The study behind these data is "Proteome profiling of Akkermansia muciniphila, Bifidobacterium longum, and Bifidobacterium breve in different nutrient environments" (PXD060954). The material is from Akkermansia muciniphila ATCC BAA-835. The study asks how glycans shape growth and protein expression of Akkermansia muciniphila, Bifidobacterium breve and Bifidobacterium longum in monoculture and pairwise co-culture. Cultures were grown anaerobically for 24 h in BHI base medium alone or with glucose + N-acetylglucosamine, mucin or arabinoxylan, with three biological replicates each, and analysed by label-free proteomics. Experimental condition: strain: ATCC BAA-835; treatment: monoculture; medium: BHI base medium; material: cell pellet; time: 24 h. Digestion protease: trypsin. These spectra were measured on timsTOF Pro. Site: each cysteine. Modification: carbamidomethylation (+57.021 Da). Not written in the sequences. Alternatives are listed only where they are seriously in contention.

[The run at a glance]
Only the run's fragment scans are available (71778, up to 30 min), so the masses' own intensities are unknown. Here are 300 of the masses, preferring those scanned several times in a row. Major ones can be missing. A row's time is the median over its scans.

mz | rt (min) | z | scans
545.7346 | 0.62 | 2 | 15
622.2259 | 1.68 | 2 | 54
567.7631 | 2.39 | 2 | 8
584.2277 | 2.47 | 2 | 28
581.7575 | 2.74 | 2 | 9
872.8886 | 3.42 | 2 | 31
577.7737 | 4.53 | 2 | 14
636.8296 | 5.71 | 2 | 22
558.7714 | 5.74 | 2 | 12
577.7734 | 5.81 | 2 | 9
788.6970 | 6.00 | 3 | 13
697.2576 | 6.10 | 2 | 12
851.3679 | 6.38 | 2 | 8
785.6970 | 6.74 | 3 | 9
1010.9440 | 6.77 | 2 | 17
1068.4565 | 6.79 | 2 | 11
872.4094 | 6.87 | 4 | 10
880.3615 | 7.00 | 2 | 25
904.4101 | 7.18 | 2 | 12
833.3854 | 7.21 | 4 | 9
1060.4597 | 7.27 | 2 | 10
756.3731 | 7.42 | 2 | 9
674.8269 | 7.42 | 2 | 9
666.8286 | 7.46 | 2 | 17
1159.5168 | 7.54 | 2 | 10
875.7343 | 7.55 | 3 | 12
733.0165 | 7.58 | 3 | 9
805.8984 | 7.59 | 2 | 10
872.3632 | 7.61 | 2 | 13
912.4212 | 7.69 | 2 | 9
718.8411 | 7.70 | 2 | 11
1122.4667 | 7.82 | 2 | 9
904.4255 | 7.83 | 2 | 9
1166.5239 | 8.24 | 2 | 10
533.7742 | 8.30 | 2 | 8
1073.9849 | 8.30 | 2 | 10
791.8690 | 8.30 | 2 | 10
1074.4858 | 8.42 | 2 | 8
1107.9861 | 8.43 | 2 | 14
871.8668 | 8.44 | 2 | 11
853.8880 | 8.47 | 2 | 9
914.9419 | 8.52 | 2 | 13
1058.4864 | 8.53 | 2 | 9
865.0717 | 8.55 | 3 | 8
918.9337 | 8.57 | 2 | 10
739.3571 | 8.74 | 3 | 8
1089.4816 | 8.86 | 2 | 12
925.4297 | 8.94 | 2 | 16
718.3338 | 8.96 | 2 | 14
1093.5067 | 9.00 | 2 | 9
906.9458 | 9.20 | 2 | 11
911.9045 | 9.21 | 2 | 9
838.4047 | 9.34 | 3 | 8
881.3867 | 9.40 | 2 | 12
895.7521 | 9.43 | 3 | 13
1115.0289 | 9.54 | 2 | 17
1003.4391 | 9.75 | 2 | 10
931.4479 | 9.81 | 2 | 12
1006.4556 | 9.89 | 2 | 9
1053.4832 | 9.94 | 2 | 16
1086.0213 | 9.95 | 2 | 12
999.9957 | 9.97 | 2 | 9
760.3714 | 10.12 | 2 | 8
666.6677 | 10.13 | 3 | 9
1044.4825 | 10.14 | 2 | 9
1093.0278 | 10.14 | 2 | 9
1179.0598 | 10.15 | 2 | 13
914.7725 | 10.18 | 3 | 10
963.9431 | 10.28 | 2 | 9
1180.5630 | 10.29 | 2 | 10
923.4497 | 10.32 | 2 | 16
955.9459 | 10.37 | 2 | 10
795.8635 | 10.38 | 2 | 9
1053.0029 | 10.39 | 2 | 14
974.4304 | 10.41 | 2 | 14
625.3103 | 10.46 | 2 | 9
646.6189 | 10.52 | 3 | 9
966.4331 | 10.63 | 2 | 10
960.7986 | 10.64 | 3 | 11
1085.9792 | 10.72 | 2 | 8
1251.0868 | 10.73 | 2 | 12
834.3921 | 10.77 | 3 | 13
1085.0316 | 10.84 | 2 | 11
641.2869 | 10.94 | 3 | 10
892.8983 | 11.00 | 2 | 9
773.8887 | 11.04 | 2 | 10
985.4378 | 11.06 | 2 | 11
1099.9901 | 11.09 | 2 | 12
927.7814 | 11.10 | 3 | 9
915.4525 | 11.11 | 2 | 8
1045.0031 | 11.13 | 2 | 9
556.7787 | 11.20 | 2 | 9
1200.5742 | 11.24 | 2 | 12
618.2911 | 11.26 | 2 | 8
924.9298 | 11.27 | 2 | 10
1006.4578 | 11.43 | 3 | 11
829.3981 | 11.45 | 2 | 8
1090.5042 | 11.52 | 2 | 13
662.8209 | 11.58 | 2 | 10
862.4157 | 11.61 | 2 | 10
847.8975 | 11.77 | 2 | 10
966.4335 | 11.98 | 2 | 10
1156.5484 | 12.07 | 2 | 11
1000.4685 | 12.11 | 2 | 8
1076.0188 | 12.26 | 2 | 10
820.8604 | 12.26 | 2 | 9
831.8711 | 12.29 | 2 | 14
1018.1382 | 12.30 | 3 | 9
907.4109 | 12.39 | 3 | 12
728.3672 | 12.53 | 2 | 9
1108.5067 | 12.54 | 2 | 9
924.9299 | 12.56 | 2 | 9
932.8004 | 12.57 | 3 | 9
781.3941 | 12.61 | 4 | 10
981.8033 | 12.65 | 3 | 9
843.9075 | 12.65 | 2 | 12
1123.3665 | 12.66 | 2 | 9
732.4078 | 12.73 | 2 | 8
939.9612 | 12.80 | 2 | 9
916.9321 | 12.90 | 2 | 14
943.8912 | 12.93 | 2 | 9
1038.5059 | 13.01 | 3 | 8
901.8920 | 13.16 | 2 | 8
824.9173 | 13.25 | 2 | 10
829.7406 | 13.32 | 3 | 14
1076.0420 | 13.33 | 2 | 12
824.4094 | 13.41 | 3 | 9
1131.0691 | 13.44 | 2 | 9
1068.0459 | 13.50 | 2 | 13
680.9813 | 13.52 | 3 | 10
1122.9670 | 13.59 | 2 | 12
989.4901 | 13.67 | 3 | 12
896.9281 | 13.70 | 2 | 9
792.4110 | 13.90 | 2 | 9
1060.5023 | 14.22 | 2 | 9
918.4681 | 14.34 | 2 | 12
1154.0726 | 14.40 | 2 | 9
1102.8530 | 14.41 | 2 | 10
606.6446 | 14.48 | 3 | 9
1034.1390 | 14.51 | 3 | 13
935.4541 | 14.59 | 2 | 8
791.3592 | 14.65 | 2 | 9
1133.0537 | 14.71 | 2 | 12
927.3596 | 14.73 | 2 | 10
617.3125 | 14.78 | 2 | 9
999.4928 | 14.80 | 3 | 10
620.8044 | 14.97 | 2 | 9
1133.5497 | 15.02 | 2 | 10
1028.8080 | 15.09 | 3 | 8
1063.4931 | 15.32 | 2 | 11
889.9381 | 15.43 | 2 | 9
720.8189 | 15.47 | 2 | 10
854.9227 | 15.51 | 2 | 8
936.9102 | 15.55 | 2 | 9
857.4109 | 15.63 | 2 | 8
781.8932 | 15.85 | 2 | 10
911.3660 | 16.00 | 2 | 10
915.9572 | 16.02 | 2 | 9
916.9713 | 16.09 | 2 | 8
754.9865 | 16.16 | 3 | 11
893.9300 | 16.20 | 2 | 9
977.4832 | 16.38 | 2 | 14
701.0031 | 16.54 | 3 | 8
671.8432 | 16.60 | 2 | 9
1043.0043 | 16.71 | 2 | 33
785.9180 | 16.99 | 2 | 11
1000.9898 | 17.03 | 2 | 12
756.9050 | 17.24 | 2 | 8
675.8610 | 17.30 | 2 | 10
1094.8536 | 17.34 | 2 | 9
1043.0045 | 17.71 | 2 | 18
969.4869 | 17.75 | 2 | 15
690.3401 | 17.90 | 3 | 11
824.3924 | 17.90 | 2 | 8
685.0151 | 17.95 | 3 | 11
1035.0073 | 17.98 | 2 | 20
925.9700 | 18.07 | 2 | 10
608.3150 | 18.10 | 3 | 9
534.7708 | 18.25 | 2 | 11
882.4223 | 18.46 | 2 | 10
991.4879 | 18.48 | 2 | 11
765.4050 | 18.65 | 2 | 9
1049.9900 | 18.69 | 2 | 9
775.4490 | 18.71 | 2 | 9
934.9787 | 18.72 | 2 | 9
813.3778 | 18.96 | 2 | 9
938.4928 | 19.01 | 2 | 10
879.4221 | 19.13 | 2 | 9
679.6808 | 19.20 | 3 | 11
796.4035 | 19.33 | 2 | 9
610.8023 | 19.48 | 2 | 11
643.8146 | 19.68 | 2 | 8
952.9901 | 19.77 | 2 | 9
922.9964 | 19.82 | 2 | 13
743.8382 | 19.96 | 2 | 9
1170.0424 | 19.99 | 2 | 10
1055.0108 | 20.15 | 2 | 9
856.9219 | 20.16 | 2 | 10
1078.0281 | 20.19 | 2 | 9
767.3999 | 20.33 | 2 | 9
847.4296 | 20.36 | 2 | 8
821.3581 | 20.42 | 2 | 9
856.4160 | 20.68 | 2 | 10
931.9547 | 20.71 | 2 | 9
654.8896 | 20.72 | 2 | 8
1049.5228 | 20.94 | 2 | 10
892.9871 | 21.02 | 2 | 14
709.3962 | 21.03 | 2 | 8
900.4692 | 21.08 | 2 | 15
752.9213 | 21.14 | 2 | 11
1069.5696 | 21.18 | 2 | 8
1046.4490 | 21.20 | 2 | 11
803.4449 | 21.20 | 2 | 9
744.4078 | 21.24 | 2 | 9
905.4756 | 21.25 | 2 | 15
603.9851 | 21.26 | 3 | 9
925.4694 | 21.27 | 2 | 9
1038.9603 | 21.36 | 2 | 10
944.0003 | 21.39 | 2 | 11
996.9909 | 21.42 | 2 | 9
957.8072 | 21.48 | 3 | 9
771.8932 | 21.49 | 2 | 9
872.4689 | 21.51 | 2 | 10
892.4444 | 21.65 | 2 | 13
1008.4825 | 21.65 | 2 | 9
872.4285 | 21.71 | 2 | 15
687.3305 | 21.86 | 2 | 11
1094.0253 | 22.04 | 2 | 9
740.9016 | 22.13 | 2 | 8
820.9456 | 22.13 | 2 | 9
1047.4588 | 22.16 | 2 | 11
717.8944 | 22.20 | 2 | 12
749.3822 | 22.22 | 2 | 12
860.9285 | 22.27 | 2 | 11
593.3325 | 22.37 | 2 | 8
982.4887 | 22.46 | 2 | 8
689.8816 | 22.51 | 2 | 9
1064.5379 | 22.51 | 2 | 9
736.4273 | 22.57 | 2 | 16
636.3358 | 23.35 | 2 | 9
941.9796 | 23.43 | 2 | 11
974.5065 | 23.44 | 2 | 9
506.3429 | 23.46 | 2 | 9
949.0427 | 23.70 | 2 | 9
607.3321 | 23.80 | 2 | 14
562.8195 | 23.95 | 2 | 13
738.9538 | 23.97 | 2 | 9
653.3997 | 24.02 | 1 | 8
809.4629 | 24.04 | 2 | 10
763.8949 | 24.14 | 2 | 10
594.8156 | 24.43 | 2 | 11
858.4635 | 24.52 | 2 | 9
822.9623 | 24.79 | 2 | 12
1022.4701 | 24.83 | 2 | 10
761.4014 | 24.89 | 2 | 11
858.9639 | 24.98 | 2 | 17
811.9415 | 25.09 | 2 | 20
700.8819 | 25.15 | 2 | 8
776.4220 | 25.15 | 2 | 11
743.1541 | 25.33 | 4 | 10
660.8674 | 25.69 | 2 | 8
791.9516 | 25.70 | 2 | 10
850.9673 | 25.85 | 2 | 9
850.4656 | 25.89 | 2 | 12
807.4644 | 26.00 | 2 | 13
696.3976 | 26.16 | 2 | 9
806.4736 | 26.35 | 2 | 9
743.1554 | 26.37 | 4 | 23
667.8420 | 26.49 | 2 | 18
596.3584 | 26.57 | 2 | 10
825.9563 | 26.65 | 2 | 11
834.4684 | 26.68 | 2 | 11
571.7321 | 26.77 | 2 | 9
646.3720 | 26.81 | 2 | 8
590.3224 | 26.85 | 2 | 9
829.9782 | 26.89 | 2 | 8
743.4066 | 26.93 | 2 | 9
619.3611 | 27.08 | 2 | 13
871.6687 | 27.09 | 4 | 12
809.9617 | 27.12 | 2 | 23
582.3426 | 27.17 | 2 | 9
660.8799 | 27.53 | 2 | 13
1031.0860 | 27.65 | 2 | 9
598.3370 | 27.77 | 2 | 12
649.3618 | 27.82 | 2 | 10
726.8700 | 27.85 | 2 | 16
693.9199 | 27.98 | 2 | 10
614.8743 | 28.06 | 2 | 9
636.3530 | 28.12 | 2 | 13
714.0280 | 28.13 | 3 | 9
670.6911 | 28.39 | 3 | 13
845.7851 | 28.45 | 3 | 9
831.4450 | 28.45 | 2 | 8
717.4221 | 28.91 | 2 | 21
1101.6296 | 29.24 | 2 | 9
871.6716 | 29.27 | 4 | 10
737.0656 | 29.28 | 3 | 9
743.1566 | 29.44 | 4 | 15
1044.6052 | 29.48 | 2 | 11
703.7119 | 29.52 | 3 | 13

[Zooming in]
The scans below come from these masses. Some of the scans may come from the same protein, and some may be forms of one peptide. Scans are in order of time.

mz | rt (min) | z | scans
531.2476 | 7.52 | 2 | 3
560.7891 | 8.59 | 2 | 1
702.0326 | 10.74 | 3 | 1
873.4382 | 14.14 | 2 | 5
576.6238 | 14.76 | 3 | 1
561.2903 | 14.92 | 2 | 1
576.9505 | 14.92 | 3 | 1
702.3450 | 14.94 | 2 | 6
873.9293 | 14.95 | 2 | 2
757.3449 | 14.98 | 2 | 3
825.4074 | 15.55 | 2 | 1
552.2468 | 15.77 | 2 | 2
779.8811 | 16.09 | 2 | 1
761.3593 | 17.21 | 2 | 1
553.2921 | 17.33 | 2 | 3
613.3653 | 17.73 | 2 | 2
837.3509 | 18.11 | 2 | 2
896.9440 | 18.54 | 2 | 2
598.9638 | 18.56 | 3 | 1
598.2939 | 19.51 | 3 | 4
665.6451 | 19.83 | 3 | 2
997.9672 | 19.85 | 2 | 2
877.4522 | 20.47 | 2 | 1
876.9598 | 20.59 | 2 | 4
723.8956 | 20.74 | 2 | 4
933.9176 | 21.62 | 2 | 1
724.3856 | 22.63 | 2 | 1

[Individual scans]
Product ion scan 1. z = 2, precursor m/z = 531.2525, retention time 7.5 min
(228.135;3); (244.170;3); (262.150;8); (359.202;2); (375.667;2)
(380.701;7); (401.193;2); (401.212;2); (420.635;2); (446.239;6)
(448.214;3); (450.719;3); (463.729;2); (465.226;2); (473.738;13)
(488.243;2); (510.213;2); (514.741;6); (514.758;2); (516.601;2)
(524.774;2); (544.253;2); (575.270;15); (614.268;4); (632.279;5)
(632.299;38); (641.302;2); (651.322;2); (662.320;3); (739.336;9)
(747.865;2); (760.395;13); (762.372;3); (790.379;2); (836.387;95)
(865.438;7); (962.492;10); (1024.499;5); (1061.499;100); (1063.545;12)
Proposed sequence: DWKGESPSR
Probability: 99%
Assigned peaks: y2 (262.150), y3 (359.202), y4 (446.239), y5 (575.270), y6 (632.299), y7 (760.395), y7++ (380.701), y8++ (473.738), y8-NH3++ (465.226), p (1061.499)

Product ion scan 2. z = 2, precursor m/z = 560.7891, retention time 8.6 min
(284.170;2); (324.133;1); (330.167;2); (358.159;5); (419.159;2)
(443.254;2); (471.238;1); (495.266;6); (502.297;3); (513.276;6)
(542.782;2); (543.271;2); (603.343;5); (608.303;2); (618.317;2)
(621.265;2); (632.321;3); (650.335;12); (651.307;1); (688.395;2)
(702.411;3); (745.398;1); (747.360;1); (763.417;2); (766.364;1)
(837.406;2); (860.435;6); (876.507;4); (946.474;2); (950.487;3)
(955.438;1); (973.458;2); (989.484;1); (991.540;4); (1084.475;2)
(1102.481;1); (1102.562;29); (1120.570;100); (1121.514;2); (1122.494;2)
Proposed sequence: EDLLHTGAHK
Probability: 99%
Assigned peaks: y2 (284.170), y5 (513.276), y6 (650.335), y7 (763.417), y8 (876.507), b3 (358.159), b4 (471.238), b5 (608.303), b7 (766.364), b8 (837.406), y5-H2O (495.266), y6-H2O (632.321), a3 (330.167), p (1120.570)
Likely interfering peptide: VGDM[Oxidation]VTGQVAK/2 at m/z 560.79, with b4 (419.159), y5 (502.297), y6 (603.343), y7 (702.411)

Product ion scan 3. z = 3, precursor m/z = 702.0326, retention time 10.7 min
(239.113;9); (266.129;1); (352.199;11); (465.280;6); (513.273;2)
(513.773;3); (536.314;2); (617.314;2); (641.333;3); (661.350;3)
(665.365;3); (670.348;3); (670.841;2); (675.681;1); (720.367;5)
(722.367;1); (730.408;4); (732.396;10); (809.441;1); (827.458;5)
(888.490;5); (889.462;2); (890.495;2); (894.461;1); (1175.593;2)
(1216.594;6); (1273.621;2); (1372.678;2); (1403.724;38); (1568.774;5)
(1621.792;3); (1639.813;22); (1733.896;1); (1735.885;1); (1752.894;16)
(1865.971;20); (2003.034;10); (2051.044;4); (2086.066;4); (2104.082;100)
Proposed sequence: THLIAETGAGQHGVATATAAAR
Probability: 99%
Assigned peaks: y7 (661.350), y8 (732.396), y10 (888.490), y11++ (513.273), y14++ (641.333), y16++ (720.367), y17 (1568.774), y18 (1639.813), y19 (1752.894), y20 (1865.971), y21 (2003.034), b2 (239.113), b3 (352.199), b4 (465.280), b5 (536.314), b6 (665.365), b9 (894.461), b12 (1216.594), b13 (1273.621), b14 (1372.678), b15++ (722.367), y18-H2O (1621.792), y19-NH3 (1735.885), p (2104.082)

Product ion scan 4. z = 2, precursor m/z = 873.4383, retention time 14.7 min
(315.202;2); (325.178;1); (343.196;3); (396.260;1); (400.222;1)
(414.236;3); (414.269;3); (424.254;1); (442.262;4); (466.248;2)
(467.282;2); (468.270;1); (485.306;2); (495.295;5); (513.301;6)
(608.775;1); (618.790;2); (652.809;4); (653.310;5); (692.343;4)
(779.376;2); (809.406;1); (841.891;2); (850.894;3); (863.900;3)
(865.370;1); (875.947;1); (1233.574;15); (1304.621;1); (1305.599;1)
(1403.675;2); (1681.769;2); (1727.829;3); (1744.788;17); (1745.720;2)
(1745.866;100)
Proposed sequence: AGTLVAPNGWSPEHGPR
Probability: 90%
Assigned peaks: y4 (466.248), y6 (692.343), y7 (779.376), y11 (1233.574), y12 (1304.621), y12++ (652.809), y13 (1403.675), y15++ (809.406), b4 (343.196), b5 (442.262), b6 (513.301), y11-NH3++ (608.775), b5-H2O (424.254), b6-H2O (495.295), a4 (315.202), a5 (414.269), a6 (485.306), p (1745.866), y12++ 13C (653.310)

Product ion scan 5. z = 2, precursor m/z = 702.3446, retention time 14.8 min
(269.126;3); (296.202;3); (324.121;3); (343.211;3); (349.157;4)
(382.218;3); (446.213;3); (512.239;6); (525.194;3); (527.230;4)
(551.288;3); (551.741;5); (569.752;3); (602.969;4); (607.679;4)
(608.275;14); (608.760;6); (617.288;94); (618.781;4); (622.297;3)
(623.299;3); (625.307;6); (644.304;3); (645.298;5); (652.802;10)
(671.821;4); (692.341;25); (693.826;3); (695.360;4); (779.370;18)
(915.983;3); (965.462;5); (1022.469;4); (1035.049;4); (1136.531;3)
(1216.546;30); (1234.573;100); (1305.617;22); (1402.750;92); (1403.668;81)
Relative to scan 4, this peptide measures about 342.19 Da lighter. Recurring here: scan 4's y6, y7 and y12++.
Proposed sequence: VAPNGWSPEHGPR
Probability: 99%
Assigned peaks: y6 (692.341), y7 (779.370), y8 (965.462), y9 (1022.469), y10 (1136.531), y11++ (617.288), y12++ (652.802), b6 (625.307), y11-NH3 (1216.546), y12-NH3++ (644.304), b6-NH3 (608.275), p-NH3++ (693.826), p (1403.668)

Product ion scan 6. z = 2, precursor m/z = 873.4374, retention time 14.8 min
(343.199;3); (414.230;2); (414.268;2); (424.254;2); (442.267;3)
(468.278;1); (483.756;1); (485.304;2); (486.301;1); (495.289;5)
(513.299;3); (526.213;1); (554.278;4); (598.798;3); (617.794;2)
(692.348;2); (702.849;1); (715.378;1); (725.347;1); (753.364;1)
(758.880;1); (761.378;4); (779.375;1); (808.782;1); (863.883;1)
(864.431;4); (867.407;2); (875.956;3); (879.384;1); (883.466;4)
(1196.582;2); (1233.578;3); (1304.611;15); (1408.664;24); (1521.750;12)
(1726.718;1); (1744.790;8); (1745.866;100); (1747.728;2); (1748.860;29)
Same precursor as scan 4 and at about the same time. Shared peaks include scan 4's b4, b5, b6, y6, y7, y11 and y12.
Proposed sequence: AGTLVAPNGWSPEHGPR
Probability: 90%
Assigned peaks: y6 (692.348), y7 (779.375), y11 (1233.578), y12 (1304.611), y14++ (758.880), b4 (343.199), b5 (442.267), b6 (513.299), y7-H2O (761.378), b5-H2O (424.254), b6-H2O (495.289), a5 (414.268), p-H2O++ (864.431), p (1745.866)

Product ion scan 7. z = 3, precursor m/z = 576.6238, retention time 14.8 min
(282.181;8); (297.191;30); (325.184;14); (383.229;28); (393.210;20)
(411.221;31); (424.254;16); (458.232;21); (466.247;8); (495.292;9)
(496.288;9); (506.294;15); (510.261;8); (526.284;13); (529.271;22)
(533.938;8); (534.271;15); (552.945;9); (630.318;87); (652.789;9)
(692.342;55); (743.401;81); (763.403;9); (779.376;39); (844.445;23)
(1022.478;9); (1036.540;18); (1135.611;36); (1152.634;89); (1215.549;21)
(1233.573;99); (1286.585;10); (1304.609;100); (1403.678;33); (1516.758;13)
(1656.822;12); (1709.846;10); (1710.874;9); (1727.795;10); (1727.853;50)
Relative to scan 6, this peptide measures about 18.01 Da lighter. The peaks in common include scan 6's y6, y7, y11 and y12. Moved by the same mass: that scan's b4 to 325.184, b5 to 424.254, b6 to 495.292.
Proposed sequence: AGT[Dehydrated]LVAPNGWSPEHGPR
Probability: 85%
Assigned peaks: y4 (466.247), y6 (692.342), y7 (779.376), y9 (1022.478), y11 (1233.573), y12 (1304.609), y13 (1403.678), y14 (1516.758), y15+++ (533.938), y16 (1656.822), y16+++ (552.945), b4 (325.184), b5 (424.254), b6 (495.292), b9 (763.403), a4 (297.191), p (1727.853), y15+++ 13C (534.271)

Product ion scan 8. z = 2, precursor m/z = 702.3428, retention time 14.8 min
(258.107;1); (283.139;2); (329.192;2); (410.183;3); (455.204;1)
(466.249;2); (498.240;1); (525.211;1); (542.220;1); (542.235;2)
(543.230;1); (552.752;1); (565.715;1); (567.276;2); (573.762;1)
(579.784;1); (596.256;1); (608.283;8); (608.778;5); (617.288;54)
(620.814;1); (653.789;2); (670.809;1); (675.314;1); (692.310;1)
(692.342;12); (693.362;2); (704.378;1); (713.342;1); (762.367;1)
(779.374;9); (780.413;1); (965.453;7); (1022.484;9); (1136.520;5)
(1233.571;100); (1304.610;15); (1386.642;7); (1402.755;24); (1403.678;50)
The same precursor as scan 5 and at about the same time. Shared peaks include that scan's y6, y7, y8, y9, y10 and y11++.
Proposed sequence: VAPNGWSPEHGPR
Probability: 99%
Assigned peaks: y3 (329.192), y4 (466.249), y6 (692.342), y7 (779.374), y8 (965.453), y9 (1022.484), y10 (1136.520), y11 (1233.571), y11++ (617.288), y12 (1304.610), y6-NH3 (675.314), y11-NH3++ (608.778), b6-NH3 (608.283), p (1403.678), int(APN) (283.139), int(PNGW) (455.204), int(PNGWS) (542.235)

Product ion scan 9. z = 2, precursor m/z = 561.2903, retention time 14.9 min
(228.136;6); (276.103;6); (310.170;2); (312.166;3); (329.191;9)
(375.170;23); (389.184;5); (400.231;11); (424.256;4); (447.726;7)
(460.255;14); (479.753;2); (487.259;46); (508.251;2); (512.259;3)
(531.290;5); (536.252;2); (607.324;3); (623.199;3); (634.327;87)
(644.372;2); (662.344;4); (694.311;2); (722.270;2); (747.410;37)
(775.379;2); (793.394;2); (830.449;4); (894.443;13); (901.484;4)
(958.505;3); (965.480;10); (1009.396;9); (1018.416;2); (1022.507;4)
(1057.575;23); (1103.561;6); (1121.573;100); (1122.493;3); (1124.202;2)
Proposed sequence: VGAM[Oxidation]IFSAPGR
Probability: 99%
Assigned peaks: y3 (329.191), y4 (400.231), y5 (487.259), y6 (634.327), y7 (747.410), y8 (894.443), y8++ (447.726), y9 (965.480), y10 (1022.507), b3 (228.136), b4 (375.170), b8 (793.394), y3-NH3 (312.166), y8-CH4SO (830.449), y9-CH4SO (901.484), y10-CH4SO (958.505), b5-CH4SO (424.256), b8-H2O (775.379), p (1121.573), int(GAM[Oxidation]I) (389.184)

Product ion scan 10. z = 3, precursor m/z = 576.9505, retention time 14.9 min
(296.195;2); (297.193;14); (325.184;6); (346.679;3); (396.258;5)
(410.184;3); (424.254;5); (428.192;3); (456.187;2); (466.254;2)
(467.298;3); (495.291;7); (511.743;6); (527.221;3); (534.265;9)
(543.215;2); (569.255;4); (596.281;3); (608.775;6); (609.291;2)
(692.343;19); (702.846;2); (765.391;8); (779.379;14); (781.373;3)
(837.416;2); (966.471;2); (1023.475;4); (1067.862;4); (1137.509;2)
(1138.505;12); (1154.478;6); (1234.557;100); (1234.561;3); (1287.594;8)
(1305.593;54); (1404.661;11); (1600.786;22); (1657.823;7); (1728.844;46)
Relative to scan 6, the neutral mass is about 17.03 Da lighter. The peaks in common include scan 6's y6 and y7. Shifted by that mass: scan 6's y12 to 1287.594.
Proposed sequence: AGTLVAPN[Ammonia-loss]GWSPEHGPR
Probability: 75%
Assigned peaks: y4 (466.254), y6 (692.343), y6++ (346.679), y7 (779.379), y9++ (511.743), y11++ (608.775), y12 (1287.594), y15 (1600.786), y15+++ (534.265), y16 (1657.823), b4-H2O (325.184), b5-H2O (424.254), b6-H2O (495.291), p (1728.844), int(GWSP) (428.192)

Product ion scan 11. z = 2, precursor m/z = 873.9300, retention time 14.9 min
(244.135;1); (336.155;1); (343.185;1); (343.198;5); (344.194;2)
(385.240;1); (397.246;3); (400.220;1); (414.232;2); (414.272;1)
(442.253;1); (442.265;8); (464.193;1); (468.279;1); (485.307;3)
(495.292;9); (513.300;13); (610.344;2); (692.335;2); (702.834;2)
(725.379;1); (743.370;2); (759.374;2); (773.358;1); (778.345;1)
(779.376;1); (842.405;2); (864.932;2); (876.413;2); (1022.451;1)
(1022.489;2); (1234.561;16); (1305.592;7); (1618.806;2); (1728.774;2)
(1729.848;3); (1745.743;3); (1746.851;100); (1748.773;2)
Against scan 4, the neutral mass is about 0.98 Da heavier. The peaks in common include that scan's b4, b5, b6, y6 and y7. Shifted by that mass: that scan's y11 to 1234.561, y12 to 1305.592.
Proposed sequence: AGTLVAPN[Deamidated]GWSPEHGPR
Probability: 98%
Assigned peaks: y6 (692.335), y7 (779.376), y9 (1022.489), y11 (1234.561), y12 (1305.592), y13++ (702.834), y14++ (759.374), y15 (1618.806), b4 (343.198), b5 (442.265), b6 (513.300), b7 (610.344), b8 (725.379), b6-H2O (495.292), a5 (414.272), a6 (485.307), p-H2O++ (864.932), p (1746.851), int(TLVA) (385.240)

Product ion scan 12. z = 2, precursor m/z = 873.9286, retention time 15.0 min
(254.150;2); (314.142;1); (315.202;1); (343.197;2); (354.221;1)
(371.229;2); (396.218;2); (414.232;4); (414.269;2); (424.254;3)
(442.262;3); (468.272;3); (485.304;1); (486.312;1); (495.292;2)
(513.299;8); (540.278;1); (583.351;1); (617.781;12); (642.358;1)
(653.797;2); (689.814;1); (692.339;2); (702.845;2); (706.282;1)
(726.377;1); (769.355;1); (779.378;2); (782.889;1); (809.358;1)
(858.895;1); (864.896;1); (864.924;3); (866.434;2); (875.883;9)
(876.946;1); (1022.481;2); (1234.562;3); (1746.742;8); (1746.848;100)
The same precursor as scan 11 and at about the same time. Recurring here: that scan's b4, b5, b6, y6, y7, y9, y11 and y13++.
Proposed sequence: AGTLVAPN[Deamidated]GWSPEHGPR
Probability: 85%
Assigned peaks: y6 (692.339), y7 (779.378), y9 (1022.481), y11 (1234.562), y11++ (617.781), y13++ (702.845), b4 (343.197), b5 (442.262), b6 (513.299), b5-H2O (424.254), b6-H2O (495.292), a4 (315.202), a5 (414.269), a6 (485.304), p-H2O++ (864.924), p (1746.848), int(GTLV) (371.229)

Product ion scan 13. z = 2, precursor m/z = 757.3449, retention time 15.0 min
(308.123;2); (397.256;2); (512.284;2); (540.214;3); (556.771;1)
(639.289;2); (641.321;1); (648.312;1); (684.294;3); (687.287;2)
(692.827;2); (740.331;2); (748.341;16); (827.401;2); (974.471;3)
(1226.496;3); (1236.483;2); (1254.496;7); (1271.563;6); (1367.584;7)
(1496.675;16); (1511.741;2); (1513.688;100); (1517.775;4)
Proposed sequence: EICHFWEDHLK
Probability: 99%
Assigned peaks: y3 (397.256), y4 (512.284), y5 (641.321), y6 (827.401), y7 (974.471), y9 (1271.563), y10++ (692.827), b4 (540.214), b5 (687.287), b9 (1254.496), b10 (1367.584), b10++ (684.294), b9-H2O (1236.483), a9 (1226.496), p-H2O++ (748.341), p (1513.688)

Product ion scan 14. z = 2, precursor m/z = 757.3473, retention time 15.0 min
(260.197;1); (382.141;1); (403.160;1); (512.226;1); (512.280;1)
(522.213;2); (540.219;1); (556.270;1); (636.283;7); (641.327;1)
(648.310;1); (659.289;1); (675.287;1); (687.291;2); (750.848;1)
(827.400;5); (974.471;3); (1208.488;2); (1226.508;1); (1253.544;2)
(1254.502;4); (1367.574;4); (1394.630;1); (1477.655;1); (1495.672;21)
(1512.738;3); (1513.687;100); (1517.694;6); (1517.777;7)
Same precursor as scan 13 and at about the same time. Shared peaks include that scan's b4, b5, b9, b10, y4, y5, y6 and y7.
Proposed sequence: EICHFWEDHLK
Probability: 99%
Assigned peaks: y2 (260.197), y4 (512.280), y5 (641.327), y6 (827.400), y7 (974.471), y8++ (556.270), y9++ (636.283), b3 (403.160), b4 (540.219), b5 (687.291), b9 (1254.502), b10 (1367.574), y9-H2O (1253.544), b4-H2O (522.213), b10-H2O++ (675.287), a4 (512.226), a9 (1226.508), p (1513.687)

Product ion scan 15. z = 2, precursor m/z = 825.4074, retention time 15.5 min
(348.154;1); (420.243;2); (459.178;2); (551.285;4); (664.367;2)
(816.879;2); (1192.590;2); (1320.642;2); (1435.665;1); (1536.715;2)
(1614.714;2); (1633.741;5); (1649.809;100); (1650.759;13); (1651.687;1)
Proposed sequence: KGDQPASLSVEDFTR
Probability: 60%
Assigned peaks: p (1649.809)
Likely interfering peptide: NTDQGENDIIMSVSK/2 at m/z 825.88, with y4 (420.243), y5 (551.285), y6 (664.367), y11 (1192.590), y12 (1320.642), y13 (1435.665), y14 (1536.715)

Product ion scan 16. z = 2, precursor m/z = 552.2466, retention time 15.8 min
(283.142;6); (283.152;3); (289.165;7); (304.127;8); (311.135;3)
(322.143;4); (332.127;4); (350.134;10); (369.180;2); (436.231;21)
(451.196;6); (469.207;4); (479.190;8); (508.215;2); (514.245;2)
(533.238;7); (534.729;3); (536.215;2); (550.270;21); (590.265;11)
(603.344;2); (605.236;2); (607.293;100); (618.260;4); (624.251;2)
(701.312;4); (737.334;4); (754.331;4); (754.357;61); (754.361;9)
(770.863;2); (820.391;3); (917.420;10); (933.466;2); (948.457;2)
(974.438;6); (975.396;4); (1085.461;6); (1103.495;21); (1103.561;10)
Proposed sequence: EGYFGNFGGR
Probability: 99%
Assigned peaks: y3 (289.165), y4 (436.231), y5 (550.270), y6 (607.293), y7 (754.361), y8 (917.420), y9 (974.438), b3 (350.134), y5-NH3 (533.238), y6-NH3 (590.265), y7-NH3 (737.334), b3-H2O (332.127), b4-H2O (479.190), b5-H2O (536.215), a3 (322.143), int(YF-CO) (283.142), int(YF) (311.135)

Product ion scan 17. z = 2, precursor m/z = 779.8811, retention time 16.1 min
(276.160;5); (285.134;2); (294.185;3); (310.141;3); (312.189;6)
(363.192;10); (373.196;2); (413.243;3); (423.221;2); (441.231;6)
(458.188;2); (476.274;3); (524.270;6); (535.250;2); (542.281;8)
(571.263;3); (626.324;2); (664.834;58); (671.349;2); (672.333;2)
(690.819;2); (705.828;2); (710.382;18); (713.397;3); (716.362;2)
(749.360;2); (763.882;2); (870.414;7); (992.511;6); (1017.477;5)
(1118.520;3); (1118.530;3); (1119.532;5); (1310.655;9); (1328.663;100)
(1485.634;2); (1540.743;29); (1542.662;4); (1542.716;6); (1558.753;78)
Proposed sequence: ETPLTFCPHLSEK
Probability: 99%
Assigned peaks: y2 (276.160), y3 (363.192), y4 (476.274), y6 (710.382), y7 (870.414), y8 (1017.477), y9 (1118.530), y11 (1328.663), y11++ (664.834), b4 (441.231), b5 (542.281), y11-H2O (1310.655), b3-H2O (310.141), b4-H2O (423.221), b5-H2O (524.270), b6-H2O (671.349), p (1558.753), int(TPL) (312.189), y9 13C (1119.532)

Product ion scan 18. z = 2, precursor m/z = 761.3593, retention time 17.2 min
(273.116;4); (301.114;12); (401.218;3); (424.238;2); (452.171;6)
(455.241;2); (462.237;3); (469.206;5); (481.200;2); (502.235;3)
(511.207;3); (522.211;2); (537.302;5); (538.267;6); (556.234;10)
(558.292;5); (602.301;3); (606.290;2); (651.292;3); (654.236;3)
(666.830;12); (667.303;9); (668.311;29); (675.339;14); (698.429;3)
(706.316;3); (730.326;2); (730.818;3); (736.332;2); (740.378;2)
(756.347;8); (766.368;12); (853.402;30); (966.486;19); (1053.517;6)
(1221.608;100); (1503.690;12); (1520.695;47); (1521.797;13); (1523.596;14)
Proposed sequence: GDQPASLSVEDFTR
Probability: 99%
Assigned peaks: y5 (667.303), y6 (766.368), y7 (853.402), y8 (966.486), y9 (1053.517), y11 (1221.608), y12++ (675.339), b3 (301.114), b5 (469.206), b6 (556.234), b8 (756.347), y11-H2O++ (602.301), y12-NH3++ (666.830), b5-NH3 (452.171), a3 (273.116)

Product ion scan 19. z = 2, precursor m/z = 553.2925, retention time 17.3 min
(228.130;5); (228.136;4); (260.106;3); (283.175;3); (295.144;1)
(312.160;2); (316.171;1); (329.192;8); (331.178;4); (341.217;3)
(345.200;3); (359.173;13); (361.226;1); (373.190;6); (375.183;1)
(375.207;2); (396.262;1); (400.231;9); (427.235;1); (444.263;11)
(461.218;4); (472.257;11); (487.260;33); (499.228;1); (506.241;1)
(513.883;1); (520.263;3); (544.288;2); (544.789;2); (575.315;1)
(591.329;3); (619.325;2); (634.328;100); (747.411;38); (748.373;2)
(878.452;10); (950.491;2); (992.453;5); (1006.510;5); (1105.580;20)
Relative to scan 9, the neutral mass is about 16.00 Da lighter. The peaks in common include scan 9's b3, y3, y4, y5, y6 and y7. Moved by the same mass: scan 9's b4 to 359.173, y8 to 878.452, y10 to 1006.510.
Proposed sequence: VGAMIFSAPGR
Probability: 99%
Assigned peaks: y3 (329.192), y4 (400.231), y5 (487.260), y6 (634.328), y7 (747.411), y8 (878.452), y10 (1006.510), b3 (228.136), b4 (359.173), b5 (472.257), b6 (619.325), a4 (331.178), a5 (444.263), a6 (591.329), p-H2O++ (544.288), p (1105.580), int(GAM) (260.106), int(GAMI) (373.190), p-H2O++ 13C (544.789)

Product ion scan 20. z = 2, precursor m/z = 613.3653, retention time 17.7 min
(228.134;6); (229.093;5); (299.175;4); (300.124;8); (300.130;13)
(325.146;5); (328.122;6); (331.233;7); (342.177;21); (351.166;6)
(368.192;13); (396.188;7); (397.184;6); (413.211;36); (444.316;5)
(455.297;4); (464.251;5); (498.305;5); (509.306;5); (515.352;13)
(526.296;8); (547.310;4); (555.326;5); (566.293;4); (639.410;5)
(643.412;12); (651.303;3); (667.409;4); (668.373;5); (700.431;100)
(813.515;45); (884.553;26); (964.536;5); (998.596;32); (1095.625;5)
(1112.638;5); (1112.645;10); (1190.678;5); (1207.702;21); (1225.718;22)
Proposed sequence: INNALGQALLAK
Probability: 99%
Assigned peaks: y3 (331.233), y4 (444.316), y5 (515.352), y6 (643.412), y7 (700.431), y8 (813.515), y9 (884.553), y10 (998.596), y11 (1112.645), b2 (228.134), b3 (342.177), b4 (413.211), b5 (526.296), b3-NH3 (325.146), b4-NH3 (396.188), b6-NH3 (566.293), a5 (498.305), p (1225.718), int(NN) (229.093), int(NNA) (300.130)

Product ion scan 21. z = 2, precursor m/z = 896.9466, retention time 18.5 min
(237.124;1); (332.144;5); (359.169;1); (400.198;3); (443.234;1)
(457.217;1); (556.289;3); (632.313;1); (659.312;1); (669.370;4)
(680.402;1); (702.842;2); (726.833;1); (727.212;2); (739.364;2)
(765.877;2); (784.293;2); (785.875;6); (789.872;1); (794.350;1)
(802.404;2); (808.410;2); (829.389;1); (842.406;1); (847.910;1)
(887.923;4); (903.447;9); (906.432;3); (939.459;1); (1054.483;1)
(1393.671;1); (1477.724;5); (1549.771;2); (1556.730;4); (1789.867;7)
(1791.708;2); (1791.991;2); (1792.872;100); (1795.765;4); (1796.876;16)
Proposed sequence: VHYGVICDASALNAFR
Probability: 90%
Assigned peaks: y13 (1393.671), y14 (1556.730), b3 (400.198), b4 (457.217), b5 (556.289), b6 (669.370), b7 (829.389), p-H2O++ (887.923), p (1792.872)

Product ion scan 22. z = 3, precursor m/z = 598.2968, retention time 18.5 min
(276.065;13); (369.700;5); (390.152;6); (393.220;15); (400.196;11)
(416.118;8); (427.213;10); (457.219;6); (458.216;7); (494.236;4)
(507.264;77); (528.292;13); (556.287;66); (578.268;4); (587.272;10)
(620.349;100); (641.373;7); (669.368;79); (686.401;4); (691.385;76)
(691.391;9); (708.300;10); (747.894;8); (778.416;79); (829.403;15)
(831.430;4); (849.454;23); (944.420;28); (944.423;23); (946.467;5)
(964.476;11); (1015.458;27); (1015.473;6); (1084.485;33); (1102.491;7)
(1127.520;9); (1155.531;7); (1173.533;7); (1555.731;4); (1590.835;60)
Same neutral mass as scan 21, in a different charge state and at about the same time. The peaks in common include that scan's b3, b4, b5, b6 and b7.
Proposed sequence: VHYGVICDASALNAFR
Probability: 99%
Assigned peaks: y3 (393.220), y4 (507.264), y5 (620.349), y6 (691.391), y7 (778.416), y8 (849.454), y9 (964.476), b3 (400.196), b4 (457.219), b5 (556.287), b6 (669.368), b7 (829.403), b8 (944.423), b9 (1015.473), b10 (1102.491), b11 (1173.533), b11++ (587.272), y9-H2O (946.467), b10-H2O (1084.485), b11-H2O (1155.531), b11-H2O++ (578.268), a5 (528.292), a6 (641.373), int(CD) (276.065)

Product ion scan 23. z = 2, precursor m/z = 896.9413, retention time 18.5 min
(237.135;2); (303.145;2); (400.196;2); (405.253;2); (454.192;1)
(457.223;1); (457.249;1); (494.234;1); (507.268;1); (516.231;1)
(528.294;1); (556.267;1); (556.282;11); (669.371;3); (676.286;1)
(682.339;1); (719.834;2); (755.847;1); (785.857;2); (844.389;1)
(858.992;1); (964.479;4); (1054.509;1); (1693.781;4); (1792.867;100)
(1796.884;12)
Same neutral mass as scan 22, in a different charge state and at about the same time. Shared peaks include scan 22's b3, b4, b5, b6, y4 and y9.
Proposed sequence: VHYGVICDASALNAFR
Probability: 99%
Assigned peaks: y4 (507.268), y9 (964.479), y15 (1693.781), b2 (237.135), b3 (400.196), b4 (457.223), b5 (556.282), b6 (669.371), a5 (528.294), p (1792.867)

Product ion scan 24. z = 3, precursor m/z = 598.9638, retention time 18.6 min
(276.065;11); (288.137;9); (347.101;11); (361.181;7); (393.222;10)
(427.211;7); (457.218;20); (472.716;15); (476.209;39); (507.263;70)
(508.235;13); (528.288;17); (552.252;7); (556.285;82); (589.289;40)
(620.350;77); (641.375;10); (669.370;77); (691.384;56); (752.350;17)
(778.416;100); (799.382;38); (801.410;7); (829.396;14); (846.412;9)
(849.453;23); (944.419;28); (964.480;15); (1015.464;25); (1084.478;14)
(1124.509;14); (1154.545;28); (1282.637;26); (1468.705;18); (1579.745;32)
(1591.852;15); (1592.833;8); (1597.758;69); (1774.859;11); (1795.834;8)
Proposed sequence: VHYGVICDASALNAFR isolated at M+2
Probability: 99%
Assigned peaks: y3 (393.222), y4 (507.263), y5 (620.350), y6 (691.384), y7 (778.416), y8 (849.453), y9 (964.480), y10 (1124.509), b4 (457.218), b5 (556.285), b6 (669.370), b7 (829.396), b8 (944.419), b8++ (472.716), b9 (1015.464), b9++ (508.235), b10-H2O (1084.478), a5 (528.288), a6 (641.375), int(CD) (276.065), int(CDA) (347.101)

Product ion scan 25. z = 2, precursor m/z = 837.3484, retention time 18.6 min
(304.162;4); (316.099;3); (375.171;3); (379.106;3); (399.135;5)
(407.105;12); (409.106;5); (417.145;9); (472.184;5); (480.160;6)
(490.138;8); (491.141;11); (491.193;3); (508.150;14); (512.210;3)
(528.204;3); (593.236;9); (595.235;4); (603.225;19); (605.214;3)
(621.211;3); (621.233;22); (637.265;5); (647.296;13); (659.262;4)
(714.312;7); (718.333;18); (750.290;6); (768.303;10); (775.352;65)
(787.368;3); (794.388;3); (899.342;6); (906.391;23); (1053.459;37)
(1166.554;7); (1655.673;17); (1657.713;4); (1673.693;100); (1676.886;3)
Proposed sequence: MDCTIFMGAEDVER
Probability: 99%
Assigned peaks: y2 (304.162), y5 (647.296), y6 (718.333), y7 (775.352), y8 (906.391), y9 (1053.459), y10 (1166.554), y12++ (714.312), b3 (407.105), b4 (508.150), b5 (621.233), b6 (768.303), b7 (899.342), b4-H2O (490.138), b5-H2O (603.225), b6-H2O (750.290), a3 (379.106), a5 (593.236), p (1673.693)

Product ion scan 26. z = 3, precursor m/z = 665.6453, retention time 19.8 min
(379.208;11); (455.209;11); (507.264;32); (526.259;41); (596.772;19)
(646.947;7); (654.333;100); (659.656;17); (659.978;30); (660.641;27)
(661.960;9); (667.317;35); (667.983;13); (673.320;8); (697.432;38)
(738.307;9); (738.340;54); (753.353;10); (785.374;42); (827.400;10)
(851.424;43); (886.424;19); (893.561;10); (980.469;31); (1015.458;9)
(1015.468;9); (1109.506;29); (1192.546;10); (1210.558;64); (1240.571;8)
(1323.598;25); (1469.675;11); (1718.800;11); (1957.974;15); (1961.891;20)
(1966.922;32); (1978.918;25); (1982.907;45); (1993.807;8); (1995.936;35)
Proposed sequence: KNPADPDLEETMFQFGR
Probability: 99%
Assigned peaks: y3 (379.208), y4 (507.264), y5 (654.333), y6 (785.374), y7 (886.424), y8 (1015.468), y12 (1469.675), b5 (526.259), b7 (738.340), b8 (851.424), b9 (980.469), b10 (1109.506), b11 (1210.558), y10-NH3 (1240.571), b11-H2O (1192.546), b11-H2O++ (596.772), b12-H2O (1323.598), p-NH3+++ (659.978)

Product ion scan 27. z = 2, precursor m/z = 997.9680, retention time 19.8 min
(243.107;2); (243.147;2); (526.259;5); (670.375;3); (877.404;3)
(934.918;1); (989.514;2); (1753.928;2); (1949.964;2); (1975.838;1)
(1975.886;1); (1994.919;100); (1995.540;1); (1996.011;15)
Proposed sequence: KNPADPDLEETMFQFGR
Probability: 60%
Assigned peaks: b2 (243.147), b5 (526.259), p (1994.919)

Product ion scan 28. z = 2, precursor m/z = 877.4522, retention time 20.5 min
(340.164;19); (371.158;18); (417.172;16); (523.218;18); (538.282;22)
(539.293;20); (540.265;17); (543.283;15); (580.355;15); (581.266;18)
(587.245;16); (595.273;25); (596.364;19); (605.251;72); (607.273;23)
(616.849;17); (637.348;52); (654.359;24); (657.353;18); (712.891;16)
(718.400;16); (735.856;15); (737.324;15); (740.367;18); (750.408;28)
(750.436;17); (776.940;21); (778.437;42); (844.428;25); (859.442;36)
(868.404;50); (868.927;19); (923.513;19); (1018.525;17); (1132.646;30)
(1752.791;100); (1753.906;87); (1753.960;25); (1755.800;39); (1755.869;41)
Proposed sequence: EAFSSTPANVLVLN[Deamidated]YK
Probability: 45%
Assigned peaks: y4 (538.282), y5 (637.348), y6 (750.436), y11++ (616.849), b4-H2O (417.172), b6-H2O (605.251), p-NH3++ (868.927), p (1753.906)

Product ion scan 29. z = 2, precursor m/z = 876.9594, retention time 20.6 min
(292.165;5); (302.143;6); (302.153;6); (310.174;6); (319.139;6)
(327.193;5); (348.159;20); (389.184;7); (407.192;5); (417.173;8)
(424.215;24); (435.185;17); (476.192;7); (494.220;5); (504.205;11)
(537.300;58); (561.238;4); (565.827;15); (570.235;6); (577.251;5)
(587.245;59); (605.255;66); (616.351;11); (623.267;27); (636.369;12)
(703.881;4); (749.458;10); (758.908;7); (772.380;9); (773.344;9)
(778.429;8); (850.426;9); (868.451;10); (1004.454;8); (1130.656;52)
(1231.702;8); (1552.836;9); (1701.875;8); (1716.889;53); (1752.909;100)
Proposed sequence: EAFSSTPANVLVLNYK
Probability: 99%
Assigned peaks: y2 (310.174), y3 (424.215), y4 (537.300), y5 (636.369), y6 (749.458), y10 (1130.656), y10++ (565.827), y11 (1231.702), y11++ (616.351), y14 (1552.836), b3 (348.159), b4 (435.185), b6 (623.267), b10 (1004.454), y2-H2O (292.165), y3-NH3 (407.192), b4-H2O (417.173), b5-H2O (504.205), b6-H2O (605.255), b8-H2O (773.344), p-NH3++ (868.451), p (1752.909)

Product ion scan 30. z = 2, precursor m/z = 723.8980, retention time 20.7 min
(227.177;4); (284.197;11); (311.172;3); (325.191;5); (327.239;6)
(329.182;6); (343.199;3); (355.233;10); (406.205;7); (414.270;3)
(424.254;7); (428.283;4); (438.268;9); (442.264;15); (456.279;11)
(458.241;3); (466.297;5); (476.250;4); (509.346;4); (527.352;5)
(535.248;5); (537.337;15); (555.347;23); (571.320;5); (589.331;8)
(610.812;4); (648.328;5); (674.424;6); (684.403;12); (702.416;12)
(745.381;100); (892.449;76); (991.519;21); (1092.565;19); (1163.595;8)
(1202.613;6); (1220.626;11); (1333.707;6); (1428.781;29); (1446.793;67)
Proposed sequence: LLGATVFPIESGSR
Probability: 99%
Assigned peaks: y4 (406.205), y5 (535.248), y6 (648.328), y7 (745.381), y8 (892.449), y9 (991.519), y10 (1092.565), y11 (1163.595), y12 (1220.626), y12++ (610.812), y13 (1333.707), b2 (227.177), b3 (284.197), b4 (355.233), b5 (456.279), b6 (555.347), b7 (702.416), y12-H2O (1202.613), b5-H2O (438.268), b6-H2O (537.337), b7-H2O (684.403), a4 (327.239), a5 (428.283), a6 (527.352), a7 (674.424), p (1446.793), int(GATV) (329.182), int(LGAT) (343.199)

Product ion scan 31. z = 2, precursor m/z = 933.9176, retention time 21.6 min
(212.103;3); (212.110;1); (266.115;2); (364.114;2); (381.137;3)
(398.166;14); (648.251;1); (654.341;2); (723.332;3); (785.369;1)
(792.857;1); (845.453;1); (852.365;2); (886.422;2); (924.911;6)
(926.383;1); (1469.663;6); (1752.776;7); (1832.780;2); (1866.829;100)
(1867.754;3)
Relative to scan 26, the neutral mass is about 128.09 Da lighter. The peaks in common include that scan's y5, y6, y7 and y12. Shifted by that mass: scan 26's b5 to 398.166 (b4 here), b8 to 723.332 (b7 here), b9 to 852.365 (b8 here).
Proposed sequence: NPADPDLEETMFQFGR
Probability: 99%
Assigned peaks: y5 (654.341), y6 (785.369), y7 (886.422), y12 (1469.663), y13++ (792.857), y15 (1752.776), b2 (212.103), b4 (398.166), b7 (723.332), b8 (852.365), b3-NH3 (266.115), b4-NH3 (381.137), p-H2O++ (924.911), p (1866.829)

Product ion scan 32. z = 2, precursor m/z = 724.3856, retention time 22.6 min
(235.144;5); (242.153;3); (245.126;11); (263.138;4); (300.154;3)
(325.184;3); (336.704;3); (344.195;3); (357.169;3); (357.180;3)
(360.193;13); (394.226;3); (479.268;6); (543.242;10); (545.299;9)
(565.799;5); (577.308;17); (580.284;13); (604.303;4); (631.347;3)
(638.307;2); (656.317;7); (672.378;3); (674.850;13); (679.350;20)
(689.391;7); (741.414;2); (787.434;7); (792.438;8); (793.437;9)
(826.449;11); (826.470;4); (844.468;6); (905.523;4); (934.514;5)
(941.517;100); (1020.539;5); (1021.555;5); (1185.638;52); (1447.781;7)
Proposed sequence: DALQDLLVNYAGR
Probability: 90%
Assigned peaks: y5 (580.284), y6 (679.350), y7 (792.438), y8 (905.523), y9 (1020.539), y11++ (631.347), b3 (300.154), b5 (543.242), b6 (656.317), y10-H2O++ (565.799), b6-H2O (638.307)

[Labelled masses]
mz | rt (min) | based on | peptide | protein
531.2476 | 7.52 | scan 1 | DWKGESPSR | Glycosyl hydrolase (B2UR61)
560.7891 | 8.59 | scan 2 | EDLLHTGAHK | trpB
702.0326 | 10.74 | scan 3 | THLIAETGAGQHGVATATAAAR | trpB
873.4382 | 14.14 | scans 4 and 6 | AGTLVAPNGWSPEHGPR | Glycosyl hydrolase (B2UR61)
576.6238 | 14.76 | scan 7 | AGT[Dehydrated]LVAPNGWSPEHGPR | Glycosyl hydrolase (B2UR61)
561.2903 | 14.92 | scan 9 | VGAM[Oxidation]IFSAPGR | Glycosyl hydrolase (B2UR61)
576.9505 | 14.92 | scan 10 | AGTLVAPN[Ammonia-loss]GWSPEHGPR (uncertain) | Glycosyl hydrolase (B2UR61), if the peptide is right
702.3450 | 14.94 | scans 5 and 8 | VAPNGWSPEHGPR | Glycosyl hydrolase (B2UR61)
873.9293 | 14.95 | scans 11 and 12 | AGTLVAPN[Deamidated]GWSPEHGPR | Glycosyl hydrolase (B2UR61)
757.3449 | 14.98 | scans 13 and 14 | EICHFWEDHLK | Glycosyl hydrolase (B2UR61)
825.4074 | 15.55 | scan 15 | KGDQPASLSVEDFTR (uncertain) | Glycosyl hydrolase (B2UR61), if the peptide is right
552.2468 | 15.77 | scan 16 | EGYFGNFGGR | trpB
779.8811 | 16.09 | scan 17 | ETPLTFCPHLSEK | trpB
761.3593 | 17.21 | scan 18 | GDQPASLSVEDFTR | Glycosyl hydrolase (B2UR61)
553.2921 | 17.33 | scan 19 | VGAMIFSAPGR | Glycosyl hydrolase (B2UR61)
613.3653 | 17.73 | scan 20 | INNALGQALLAK | trpB
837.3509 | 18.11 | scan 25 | MDCTIFMGAEDVER | trpB
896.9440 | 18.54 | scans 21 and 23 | VHYGVICDASALNAFR | trpB
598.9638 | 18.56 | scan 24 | VHYGVICDASALNAFR isolated at M+2 | trpB
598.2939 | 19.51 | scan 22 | VHYGVICDASALNAFR | trpB
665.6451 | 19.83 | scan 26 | KNPADPDLEETMFQFGR | Glycosyl hydrolase (B2UR61)
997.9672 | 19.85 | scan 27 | KNPADPDLEETMFQFGR (uncertain) | Glycosyl hydrolase (B2UR61), if the peptide is right
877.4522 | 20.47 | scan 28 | EAFSSTPANVLVLN[Deamidated]YK (only a guess) | Glycosyl hydrolase (B2UR61), if the peptide is right
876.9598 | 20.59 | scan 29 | EAFSSTPANVLVLNYK | Glycosyl hydrolase (B2UR61)
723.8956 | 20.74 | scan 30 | LLGATVFPIESGSR | trpB
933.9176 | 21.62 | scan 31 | NPADPDLEETMFQFGR | Glycosyl hydrolase (B2UR61)
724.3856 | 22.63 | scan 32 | DALQDLLVNYAGR | trpB

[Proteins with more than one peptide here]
- Scans 1, 4, 5, 6, 7, 8, 9, 11, 12, 13, 14, 18, 19, 26, 29 and 31: 9 peptides of Glycosyl hydrolase (Amuc_1120, B2UR61). These scans cover residues 75-85, 133-146, 169-184, 269-277, 334-350, 490-500 and 529-545 of its 796 residues. Scans 10, 15, 27 and 28 may belong here too.
- Scans 2, 3, 16, 17, 20, 21, 22, 23, 24, 25, 30 and 32: 9 peptides of Tryptophan synthase beta chain (trpB, B2ULG9). These scans cover residues 4-13, 41-66, 76-97, 102-123, 126-139, 149-162 and 320-335 of its 390 residues.